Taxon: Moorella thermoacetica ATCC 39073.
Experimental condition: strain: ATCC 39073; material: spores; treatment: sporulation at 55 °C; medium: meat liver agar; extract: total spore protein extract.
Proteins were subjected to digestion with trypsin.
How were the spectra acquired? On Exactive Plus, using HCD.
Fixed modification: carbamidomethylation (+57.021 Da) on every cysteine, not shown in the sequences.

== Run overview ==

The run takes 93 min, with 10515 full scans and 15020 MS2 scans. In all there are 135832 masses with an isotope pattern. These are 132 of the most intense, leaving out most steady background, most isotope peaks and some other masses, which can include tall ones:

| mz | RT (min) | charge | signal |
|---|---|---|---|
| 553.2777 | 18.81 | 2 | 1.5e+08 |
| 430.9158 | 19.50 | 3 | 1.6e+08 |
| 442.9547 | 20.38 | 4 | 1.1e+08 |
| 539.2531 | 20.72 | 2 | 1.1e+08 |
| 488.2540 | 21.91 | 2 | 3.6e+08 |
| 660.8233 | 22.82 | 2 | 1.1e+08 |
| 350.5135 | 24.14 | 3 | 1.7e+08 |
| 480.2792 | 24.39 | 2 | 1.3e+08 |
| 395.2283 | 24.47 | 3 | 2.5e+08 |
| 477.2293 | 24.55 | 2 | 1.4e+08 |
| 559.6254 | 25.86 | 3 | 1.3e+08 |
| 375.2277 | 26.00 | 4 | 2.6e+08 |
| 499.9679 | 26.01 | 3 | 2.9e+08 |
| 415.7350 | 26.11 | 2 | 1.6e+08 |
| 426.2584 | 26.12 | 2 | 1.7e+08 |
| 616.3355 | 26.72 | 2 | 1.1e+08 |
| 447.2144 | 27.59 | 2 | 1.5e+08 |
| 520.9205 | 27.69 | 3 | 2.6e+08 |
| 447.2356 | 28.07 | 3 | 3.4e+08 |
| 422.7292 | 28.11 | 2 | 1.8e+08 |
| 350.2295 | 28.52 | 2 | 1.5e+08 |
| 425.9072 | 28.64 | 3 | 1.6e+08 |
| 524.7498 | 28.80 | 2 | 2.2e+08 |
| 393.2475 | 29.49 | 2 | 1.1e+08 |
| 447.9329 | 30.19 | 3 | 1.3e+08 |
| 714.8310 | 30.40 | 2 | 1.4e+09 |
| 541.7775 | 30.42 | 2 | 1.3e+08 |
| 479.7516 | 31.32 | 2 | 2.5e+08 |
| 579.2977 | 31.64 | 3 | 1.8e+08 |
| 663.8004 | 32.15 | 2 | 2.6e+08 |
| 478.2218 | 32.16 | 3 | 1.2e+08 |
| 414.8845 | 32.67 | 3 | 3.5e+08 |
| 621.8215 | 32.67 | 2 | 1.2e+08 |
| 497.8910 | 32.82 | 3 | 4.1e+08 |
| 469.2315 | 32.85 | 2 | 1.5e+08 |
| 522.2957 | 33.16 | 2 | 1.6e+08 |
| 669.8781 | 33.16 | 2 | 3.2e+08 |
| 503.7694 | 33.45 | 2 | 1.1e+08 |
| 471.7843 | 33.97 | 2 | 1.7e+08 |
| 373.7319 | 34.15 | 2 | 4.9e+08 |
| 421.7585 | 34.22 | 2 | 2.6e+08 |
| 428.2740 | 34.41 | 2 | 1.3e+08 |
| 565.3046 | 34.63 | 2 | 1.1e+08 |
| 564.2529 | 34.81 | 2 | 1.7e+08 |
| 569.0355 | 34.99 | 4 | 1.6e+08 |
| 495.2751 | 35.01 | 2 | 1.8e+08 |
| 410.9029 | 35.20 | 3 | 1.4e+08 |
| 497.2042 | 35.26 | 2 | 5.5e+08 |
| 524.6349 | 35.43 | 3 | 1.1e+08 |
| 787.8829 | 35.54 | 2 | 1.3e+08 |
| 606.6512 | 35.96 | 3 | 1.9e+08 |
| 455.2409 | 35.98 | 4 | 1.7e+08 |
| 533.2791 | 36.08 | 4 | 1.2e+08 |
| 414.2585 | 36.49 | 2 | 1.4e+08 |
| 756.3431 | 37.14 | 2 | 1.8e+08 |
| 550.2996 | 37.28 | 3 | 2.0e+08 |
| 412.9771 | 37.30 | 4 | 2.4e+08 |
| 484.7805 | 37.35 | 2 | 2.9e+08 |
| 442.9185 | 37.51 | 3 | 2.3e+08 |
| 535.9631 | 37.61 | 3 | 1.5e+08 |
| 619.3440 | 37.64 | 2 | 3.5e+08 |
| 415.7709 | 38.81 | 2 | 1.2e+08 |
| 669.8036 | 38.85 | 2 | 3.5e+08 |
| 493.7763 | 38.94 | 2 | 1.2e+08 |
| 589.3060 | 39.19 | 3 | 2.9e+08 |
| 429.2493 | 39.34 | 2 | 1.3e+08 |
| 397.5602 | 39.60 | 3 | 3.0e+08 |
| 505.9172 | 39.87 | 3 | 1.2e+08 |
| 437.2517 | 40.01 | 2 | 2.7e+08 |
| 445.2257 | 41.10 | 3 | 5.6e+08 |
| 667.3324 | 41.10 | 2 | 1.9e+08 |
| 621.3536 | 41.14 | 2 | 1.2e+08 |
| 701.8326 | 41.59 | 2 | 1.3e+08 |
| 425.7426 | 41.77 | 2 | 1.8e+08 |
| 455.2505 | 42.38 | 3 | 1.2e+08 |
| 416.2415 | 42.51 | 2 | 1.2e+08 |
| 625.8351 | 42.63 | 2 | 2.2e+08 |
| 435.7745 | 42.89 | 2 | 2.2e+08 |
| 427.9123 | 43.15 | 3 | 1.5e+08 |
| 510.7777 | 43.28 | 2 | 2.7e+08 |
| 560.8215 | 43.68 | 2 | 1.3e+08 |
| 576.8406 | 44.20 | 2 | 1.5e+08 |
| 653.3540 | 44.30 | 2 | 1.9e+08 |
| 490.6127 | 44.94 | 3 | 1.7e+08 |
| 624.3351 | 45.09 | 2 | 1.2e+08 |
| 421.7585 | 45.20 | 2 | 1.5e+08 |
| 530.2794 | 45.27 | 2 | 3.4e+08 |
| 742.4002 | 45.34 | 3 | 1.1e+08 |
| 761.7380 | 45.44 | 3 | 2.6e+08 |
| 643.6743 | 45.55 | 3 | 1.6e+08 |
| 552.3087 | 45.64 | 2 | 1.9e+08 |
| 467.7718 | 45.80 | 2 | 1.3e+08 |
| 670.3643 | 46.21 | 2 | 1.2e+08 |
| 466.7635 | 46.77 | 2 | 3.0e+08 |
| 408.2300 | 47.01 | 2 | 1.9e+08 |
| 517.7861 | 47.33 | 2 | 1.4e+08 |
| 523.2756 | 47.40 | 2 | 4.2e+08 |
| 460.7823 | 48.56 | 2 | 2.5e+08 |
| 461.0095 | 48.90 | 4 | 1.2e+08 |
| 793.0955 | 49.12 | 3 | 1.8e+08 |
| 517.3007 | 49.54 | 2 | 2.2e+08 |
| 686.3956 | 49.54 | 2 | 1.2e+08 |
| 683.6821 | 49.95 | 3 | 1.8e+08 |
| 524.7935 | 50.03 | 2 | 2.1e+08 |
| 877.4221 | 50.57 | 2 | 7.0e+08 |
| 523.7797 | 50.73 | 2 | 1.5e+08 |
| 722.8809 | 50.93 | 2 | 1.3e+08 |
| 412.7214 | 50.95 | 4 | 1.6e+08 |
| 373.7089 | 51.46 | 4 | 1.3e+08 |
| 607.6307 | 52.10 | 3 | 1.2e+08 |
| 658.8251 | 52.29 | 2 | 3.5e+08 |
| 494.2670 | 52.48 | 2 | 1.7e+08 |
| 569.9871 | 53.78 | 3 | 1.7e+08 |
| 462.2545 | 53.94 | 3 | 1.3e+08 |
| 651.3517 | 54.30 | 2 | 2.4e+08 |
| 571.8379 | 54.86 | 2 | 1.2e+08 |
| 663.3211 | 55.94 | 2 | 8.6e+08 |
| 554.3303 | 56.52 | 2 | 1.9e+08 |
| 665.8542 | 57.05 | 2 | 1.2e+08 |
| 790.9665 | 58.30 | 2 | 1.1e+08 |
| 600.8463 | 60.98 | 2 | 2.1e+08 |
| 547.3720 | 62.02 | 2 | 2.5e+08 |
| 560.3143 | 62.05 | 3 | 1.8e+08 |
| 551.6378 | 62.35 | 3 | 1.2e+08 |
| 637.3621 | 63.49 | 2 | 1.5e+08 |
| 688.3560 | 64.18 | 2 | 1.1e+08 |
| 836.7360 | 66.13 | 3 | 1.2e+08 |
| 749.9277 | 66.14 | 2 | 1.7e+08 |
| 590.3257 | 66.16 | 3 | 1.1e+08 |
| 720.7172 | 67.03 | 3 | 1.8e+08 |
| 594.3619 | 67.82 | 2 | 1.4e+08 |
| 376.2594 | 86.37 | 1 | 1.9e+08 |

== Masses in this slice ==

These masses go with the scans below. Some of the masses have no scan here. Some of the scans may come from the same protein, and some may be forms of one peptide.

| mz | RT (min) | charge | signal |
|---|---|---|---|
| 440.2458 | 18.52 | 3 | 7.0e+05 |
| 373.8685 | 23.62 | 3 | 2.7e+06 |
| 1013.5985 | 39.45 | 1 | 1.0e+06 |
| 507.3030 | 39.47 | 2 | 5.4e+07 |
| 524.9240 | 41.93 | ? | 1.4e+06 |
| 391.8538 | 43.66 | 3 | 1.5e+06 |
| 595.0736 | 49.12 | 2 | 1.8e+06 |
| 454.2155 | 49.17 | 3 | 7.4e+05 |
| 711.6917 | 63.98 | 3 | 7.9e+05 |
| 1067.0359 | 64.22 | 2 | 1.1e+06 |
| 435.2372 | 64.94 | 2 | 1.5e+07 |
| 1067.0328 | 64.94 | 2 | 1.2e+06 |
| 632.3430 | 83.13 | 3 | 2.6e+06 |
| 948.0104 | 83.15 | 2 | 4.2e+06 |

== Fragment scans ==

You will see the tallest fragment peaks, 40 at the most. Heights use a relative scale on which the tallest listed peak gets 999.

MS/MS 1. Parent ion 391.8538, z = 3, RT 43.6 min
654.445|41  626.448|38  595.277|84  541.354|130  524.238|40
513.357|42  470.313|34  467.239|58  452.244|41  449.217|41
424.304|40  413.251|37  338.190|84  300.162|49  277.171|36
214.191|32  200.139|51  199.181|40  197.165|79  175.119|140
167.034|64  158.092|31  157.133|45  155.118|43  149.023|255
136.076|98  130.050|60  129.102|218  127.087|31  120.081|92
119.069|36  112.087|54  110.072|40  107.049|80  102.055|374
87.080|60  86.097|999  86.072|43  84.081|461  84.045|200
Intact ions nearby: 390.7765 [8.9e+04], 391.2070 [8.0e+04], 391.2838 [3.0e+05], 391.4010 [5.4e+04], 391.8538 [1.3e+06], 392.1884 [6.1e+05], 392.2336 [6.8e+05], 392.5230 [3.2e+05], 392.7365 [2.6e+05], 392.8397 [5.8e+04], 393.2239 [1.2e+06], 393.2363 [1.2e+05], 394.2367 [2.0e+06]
Likeliest peptide: unknown

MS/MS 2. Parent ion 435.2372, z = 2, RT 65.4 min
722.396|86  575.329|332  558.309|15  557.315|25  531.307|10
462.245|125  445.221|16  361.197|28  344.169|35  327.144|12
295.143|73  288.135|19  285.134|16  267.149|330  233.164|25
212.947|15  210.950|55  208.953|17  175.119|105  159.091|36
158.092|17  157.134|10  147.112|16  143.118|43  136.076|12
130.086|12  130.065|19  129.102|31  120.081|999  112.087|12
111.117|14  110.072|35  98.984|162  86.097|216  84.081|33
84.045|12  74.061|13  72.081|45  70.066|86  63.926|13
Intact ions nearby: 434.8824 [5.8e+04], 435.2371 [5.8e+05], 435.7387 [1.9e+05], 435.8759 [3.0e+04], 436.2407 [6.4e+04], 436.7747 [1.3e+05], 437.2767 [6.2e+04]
Likeliest peptide: unidentified

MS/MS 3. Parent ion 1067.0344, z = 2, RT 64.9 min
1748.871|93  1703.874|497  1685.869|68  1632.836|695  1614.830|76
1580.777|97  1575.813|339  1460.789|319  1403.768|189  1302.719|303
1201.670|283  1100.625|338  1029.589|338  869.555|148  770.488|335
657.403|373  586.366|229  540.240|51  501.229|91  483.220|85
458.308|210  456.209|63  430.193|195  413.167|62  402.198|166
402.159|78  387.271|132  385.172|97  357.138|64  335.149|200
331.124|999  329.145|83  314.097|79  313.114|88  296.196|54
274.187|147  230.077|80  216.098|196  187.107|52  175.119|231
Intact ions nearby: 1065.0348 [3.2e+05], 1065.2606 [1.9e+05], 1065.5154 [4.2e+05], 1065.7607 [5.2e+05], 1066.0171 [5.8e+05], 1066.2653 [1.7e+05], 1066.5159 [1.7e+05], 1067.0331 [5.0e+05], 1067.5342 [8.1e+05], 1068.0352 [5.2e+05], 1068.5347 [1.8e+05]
Likeliest peptide: TNDVAGDGTTTACVLAQAIVR, probability 99%
Ions assigned: {"y(1)": 175.119, "b(2)": 216.098, "int. ND": 230.077, "y(2)": 274.187, "b(3)-H2O": 313.114, "b(3)-NH3": 314.097, "int. NDV": 329.145, "b(3)": 331.124, "y(3)": 387.271, "a(4)": 402.198, "b(4)-NH3": 413.167, "b(4)": 430.193, "y(4)": 458.308, "b(5)-H2O": 483.220, "b(5)": 501.229, "b(6)-H2O": 540.240, "y(5)": 586.366, "y(6)": 657.403, "y(7)": 770.488, "y(8)": 869.555, "y(9)": 1029.589, "y(10)": 1100.625, "y(11)": 1201.670, "y(12)": 1302.719, "y(13)": 1403.768, "y(14)": 1460.789, "y(15)": 1575.813, "y(16)-H2O": 1614.830, "y(16)": 1632.836, "y(17)-H2O": 1685.869, "y(17)": 1703.874}

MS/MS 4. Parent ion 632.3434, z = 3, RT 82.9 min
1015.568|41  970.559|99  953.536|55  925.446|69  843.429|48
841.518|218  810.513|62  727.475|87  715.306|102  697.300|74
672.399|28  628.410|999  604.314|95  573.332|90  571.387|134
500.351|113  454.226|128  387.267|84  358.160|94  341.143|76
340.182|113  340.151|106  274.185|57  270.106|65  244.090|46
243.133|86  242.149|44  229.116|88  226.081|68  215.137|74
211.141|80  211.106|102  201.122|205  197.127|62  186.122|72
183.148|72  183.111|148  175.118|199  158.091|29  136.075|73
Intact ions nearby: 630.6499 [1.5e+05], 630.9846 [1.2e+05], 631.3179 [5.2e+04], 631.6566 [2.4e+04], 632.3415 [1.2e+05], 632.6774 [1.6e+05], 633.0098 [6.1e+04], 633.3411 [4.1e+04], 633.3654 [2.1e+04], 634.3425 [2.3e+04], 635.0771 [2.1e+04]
Likeliest peptide: EVELEDPLENVGALLVR, probability 99%
Ions assigned: {"y(1)-NH3": 158.091, "y(1)": 175.118, "int. PL-CO": 183.148, "a(2)": 201.122, "b(2)-H2O": 211.106, "int. PL": 211.141, "int. EL-CO": 215.137, "int. EN-H2O": 226.081, "b(2)": 229.116, "int. GAL": 242.149, "int. EL": 243.133, "int. EN": 244.090, "y(2)": 274.185, "b(3)-H2O": 340.151, "int. PLE": 340.182, "b(3)": 358.160, "y(3)": 387.267, "int. PLEN": 454.226, "y(4)": 500.351, "y(5)": 571.387, "y(6)": 628.410, "b(6)-H2O": 697.300, "b(6)": 715.306, "y(7)": 727.475, "y(8)": 841.518, "b(8)": 925.446, "y(9)-NH3": 953.536, "y(9)": 970.559}

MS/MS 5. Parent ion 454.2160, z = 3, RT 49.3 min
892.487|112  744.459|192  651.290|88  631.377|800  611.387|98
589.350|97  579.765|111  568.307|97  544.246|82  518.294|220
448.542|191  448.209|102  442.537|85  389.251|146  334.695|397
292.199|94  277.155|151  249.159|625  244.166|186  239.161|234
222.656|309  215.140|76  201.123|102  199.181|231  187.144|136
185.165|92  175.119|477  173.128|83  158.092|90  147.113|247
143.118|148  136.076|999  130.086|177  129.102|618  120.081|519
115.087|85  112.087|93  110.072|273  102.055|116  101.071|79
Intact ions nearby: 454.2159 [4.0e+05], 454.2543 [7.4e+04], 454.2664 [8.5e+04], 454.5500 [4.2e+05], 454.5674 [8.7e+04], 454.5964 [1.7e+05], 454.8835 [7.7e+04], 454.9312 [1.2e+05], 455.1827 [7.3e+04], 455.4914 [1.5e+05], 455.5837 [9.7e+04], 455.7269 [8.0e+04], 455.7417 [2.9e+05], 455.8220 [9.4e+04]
Likeliest peptide: TWEEM[+15.9949]DRHLK, probability 45%
Ions assigned: {"immonium E": 102.055, "immonium H": 110.072, "immonium R-NH3": 112.087, "y(1)-H2O": 129.102, "y(1)-NH3": 130.086, "y(1)": 147.113, "y(5)(2+)": 334.695, "p-H2O(3+)": 448.209, "p-NH3(3+)": 448.542}
Probable co-eluting peptide: YLLETLR [z=2] - y(1) 175.119, b(2) 277.155, y(3) 389.251, y(4) 518.294, y(5) 631.377, y(6) 744.459

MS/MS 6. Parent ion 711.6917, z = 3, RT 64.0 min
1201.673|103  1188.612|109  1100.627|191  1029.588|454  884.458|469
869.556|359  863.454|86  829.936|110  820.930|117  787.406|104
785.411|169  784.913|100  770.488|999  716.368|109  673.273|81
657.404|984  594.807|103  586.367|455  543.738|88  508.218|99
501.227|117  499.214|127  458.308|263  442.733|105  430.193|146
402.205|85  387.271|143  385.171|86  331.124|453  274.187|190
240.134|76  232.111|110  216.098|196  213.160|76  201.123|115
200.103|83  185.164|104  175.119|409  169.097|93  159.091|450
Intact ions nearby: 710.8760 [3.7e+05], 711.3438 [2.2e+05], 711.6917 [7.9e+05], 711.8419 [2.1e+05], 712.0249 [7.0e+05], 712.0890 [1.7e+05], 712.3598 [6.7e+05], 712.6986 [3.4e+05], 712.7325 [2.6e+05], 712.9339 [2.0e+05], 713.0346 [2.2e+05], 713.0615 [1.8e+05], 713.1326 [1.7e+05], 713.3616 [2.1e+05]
Same neutral mass as scan 3, in a different charge state. Recurring here: that scan's y(4), y(5), y(6), y(7), y(8), y(9), y(10) and y(11).
Likeliest peptide: TNDVAGDGTTTACVLAQAIVR, probability 99%
Ions assigned: {"y(1)": 175.119, "int. VL-CO": 185.164, "int. AQ": 200.103, "int. VL": 213.160, "b(2)": 216.098, "y(2)": 274.187, "b(3)": 331.124, "y(3)": 387.271, "b(4)": 430.193, "y(4)": 458.308, "b(5)": 501.227, "y(5)": 586.367, "y(6)": 657.404, "b(7)": 673.273, "y(7)": 770.488, "y(8)": 869.556, "y(9)": 1029.588, "y(10)": 1100.627, "y(11)": 1201.673}

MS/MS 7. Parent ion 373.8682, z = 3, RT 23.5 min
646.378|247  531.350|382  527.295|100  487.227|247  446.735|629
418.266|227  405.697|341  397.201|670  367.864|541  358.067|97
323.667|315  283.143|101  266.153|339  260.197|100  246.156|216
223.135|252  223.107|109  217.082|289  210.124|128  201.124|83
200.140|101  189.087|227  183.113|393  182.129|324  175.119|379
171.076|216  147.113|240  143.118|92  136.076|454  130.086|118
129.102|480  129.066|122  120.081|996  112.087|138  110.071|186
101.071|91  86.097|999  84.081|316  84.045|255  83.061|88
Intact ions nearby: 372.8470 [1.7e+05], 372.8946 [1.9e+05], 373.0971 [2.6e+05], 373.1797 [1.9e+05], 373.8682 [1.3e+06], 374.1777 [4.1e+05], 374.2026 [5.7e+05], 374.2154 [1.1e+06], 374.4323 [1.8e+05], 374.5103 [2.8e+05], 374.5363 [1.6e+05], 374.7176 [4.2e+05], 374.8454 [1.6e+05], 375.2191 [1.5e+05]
Likeliest peptide: QVVFDREAR, probability 99%
Ions assigned: {"immonium E-H2O": 84.045, "a(1)": 101.071, "immonium R-NH3": 112.087, "immonium F": 120.081, "y(1)": 175.119, "a(2)": 200.140, "b(2)-H2O": 210.124, "y(2)": 246.156, "y(4)(2+)": 266.153, "y(5)(2+)": 323.667, "p-H2O(3+)": 367.864, "y(6)(2+)": 397.201, "y(7)(2+)": 446.735}

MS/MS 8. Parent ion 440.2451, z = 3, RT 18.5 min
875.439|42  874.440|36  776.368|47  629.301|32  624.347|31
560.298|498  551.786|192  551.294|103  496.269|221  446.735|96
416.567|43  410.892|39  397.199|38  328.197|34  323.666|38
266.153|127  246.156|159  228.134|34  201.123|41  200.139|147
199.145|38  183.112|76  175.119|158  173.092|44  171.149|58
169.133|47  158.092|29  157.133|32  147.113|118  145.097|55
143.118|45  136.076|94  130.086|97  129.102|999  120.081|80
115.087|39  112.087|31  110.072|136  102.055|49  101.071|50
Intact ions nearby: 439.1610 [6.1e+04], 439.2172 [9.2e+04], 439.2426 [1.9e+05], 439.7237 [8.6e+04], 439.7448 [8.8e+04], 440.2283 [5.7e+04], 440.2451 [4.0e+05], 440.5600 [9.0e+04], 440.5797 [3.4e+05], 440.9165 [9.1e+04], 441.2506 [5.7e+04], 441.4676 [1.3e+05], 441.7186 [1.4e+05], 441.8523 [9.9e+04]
Relative to scan 7, this peptide measures about 199.13 Da heavier. Shared peaks include that scan's y(1), y(2), y(4)(2+), y(5)(2+), y(6)(2+) and y(7)(2+).
Likeliest peptide: AKQVVFDREAR, probability 99%
Ions assigned: {"immonium Q": 101.071, "immonium E": 102.055, "immonium R-NH3": 112.087, "immonium F": 120.081, "y(1)-NH3": 158.092, "int. VV-CO": 171.149, "y(1)": 175.119, "b(2)-NH3": 183.112, "int. VV": 199.145, "b(2)": 200.139, "int. QV": 228.134, "y(2)": 246.156, "y(4)(2+)": 266.153, "y(5)(2+)": 323.666, "b(3)": 328.197, "y(6)(2+)": 397.199, "y(10)(3+)": 416.567, "y(7)(2+)": 446.735, "y(8)(2+)": 496.269, "y(9)-H2O(2+)": 551.294, "y(9)-NH3(2+)": 551.786, "y(9)(2+)": 560.298, "y(10)(2+)": 624.347, "y(5)-NH3": 629.301, "y(6)-NH3": 776.368, "y(7)-NH3": 875.439}

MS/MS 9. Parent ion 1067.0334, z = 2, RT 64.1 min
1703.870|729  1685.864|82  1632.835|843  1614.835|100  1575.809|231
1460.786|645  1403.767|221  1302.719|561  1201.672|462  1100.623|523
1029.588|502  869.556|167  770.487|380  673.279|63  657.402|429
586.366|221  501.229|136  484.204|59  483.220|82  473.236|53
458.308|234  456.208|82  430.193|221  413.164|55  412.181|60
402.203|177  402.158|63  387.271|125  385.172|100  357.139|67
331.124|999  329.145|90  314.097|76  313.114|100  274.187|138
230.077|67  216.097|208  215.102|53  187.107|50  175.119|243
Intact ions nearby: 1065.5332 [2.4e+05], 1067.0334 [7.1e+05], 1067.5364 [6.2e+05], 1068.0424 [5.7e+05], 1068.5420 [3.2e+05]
Same neutral mass as scan 6, at another charge and at about the same time. Recurring here: that scan's y(4), y(5), y(6), y(7), y(8), y(9), y(10) and y(11).
Likeliest peptide: TNDVAGDGTTTACVLAQAIVR, probability 99%
Ions assigned: {"y(1)": 175.119, "int. DV-CO": 187.107, "int. DV": 215.102, "b(2)": 216.097, "int. ND": 230.077, "y(2)": 274.187, "b(3)-H2O": 313.114, "b(3)-NH3": 314.097, "int. NDV": 329.145, "b(3)": 331.124, "y(3)": 387.271, "b(4)-H2O": 412.181, "b(4)-NH3": 413.164, "b(4)": 430.193, "y(4)": 458.308, "a(5)": 473.236, "b(5)-H2O": 483.220, "b(5)-NH3": 484.204, "b(5)": 501.229, "y(5)": 586.366, "y(6)": 657.402, "b(7)": 673.279, "y(7)": 770.487, "y(8)": 869.556, "y(9)": 1029.588, "y(10)": 1100.623, "y(11)": 1201.672, "y(12)": 1302.719, "y(13)": 1403.767, "y(14)": 1460.786, "y(15)": 1575.809, "y(16)-H2O": 1614.835, "y(16)": 1632.835, "y(17)-H2O": 1685.864, "y(17)": 1703.870}

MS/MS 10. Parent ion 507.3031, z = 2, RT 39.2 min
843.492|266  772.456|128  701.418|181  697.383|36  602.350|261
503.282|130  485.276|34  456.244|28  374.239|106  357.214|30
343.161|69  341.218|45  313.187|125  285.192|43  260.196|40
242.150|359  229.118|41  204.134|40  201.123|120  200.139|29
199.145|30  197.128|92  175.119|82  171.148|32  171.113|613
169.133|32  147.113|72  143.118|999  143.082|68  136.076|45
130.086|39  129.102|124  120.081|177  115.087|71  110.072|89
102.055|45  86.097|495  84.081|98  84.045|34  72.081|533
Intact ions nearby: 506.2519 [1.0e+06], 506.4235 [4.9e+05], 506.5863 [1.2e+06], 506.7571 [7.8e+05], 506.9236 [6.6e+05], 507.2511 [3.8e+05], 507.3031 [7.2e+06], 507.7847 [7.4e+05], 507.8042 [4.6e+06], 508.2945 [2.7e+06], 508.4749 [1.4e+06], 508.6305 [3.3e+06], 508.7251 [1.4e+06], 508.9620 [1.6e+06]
Likeliest peptide: AVAAVVENLK, probability 99%
Ions assigned: {"immonium V": 72.081, "immonium E-H2O": 84.045, "immonium K-NH3": 84.081, "immonium L/I": 86.097, "immonium E": 102.055, "int. AA-CO": 115.087, "y(1)-H2O": 129.102, "y(1)-NH3": 130.086, "int. AA": 143.082, "a(2)": 143.118, "y(1)": 147.113, "b(2)": 171.113, "int. VV-CO": 171.148, "int. VV": 199.145, "int. VE-CO": 201.123, "int. VE": 229.118, "b(3)": 242.150, "y(2)": 260.196, "a(4)": 285.192, "b(4)": 313.187, "int. VAAV": 341.218, "int. VEN": 343.161, "y(3)-NH3": 357.214, "y(3)": 374.239, "int. VENL": 456.244, "y(4)-H2O": 485.276, "y(4)": 503.282, "y(5)": 602.350, "y(6)": 701.418, "y(7)": 772.456, "y(8)": 843.492}

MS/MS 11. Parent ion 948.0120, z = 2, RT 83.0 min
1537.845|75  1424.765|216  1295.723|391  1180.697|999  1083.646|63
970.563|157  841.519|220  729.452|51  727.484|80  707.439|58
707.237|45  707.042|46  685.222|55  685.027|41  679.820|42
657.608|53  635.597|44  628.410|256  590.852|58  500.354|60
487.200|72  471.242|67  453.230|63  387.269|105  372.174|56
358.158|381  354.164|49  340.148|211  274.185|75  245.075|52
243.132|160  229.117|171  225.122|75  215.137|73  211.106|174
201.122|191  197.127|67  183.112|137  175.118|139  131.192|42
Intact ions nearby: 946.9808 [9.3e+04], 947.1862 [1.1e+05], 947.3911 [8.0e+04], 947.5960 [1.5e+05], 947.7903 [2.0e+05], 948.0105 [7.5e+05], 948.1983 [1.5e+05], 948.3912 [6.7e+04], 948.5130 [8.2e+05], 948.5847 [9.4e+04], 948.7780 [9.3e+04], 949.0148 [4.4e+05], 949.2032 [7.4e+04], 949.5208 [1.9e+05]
Same neutral mass as scan 4, at another charge and at about the same time. Shared peaks include scan 4's y(1), y(2), y(3), y(4), y(6), y(7), y(8) and y(9).
Likeliest peptide: EVELEDPLENVGALLVR, probability 99%
Ions assigned: {"y(1)": 175.118, "a(2)": 201.122, "b(2)-H2O": 211.106, "int. EL-CO": 215.137, "int. EL-H2O": 225.122, "b(2)": 229.117, "int. EL": 243.132, "int. ED": 245.075, "y(2)": 274.185, "b(3)-H2O": 340.148, "int. ELE-H2O": 354.164, "b(3)": 358.158, "int. ELE": 372.174, "y(3)": 387.269, "b(4)-H2O": 453.230, "b(4)": 471.242, "int. ELED": 487.200, "y(4)": 500.354, "y(11)(2+)": 590.852, "y(6)": 628.410, "y(7)": 727.484, "y(8)": 841.519, "y(9)": 970.563, "y(10)": 1083.646, "y(11)": 1180.697, "y(12)": 1295.723, "y(13)": 1424.765, "y(14)": 1537.845}

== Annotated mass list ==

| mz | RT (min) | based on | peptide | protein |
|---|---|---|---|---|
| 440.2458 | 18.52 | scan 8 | AKQVVFDREAR | groEL2 |
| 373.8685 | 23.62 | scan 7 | QVVFDREAR | groEL2 |
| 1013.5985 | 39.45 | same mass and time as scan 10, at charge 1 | AVAAVVENLK | groEL2 |
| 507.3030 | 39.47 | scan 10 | AVAAVVENLK | groEL2 |
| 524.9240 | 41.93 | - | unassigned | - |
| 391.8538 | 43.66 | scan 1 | unassigned | - |
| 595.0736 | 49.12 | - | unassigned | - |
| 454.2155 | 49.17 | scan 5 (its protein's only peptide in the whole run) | TWEEM[+15.9949]DRHLK (only a guess) | Antitoxin (Q2RK38), if the peptide is right (rests on one peptide) |
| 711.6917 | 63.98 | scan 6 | TNDVAGDGTTTACVLAQAIVR | groEL2 |
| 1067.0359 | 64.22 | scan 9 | TNDVAGDGTTTACVLAQAIVR | groEL2 |
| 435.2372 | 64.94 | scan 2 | unassigned | - |
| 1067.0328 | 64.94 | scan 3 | TNDVAGDGTTTACVLAQAIVR | groEL2 |
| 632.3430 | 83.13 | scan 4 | EVELEDPLENVGALLVR | groEL2 |
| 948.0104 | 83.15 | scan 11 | EVELEDPLENVGALLVR | groEL2 |

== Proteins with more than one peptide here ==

- Scans 3, 4, 6, 7, 8, 9, 10 and 11: 5 peptides of Chaperonin GroEL 2 (groEL2, Q2RGL8). These scans cover residues 2-12, 58-74, 80-100 and 122-131 of its 536 residues.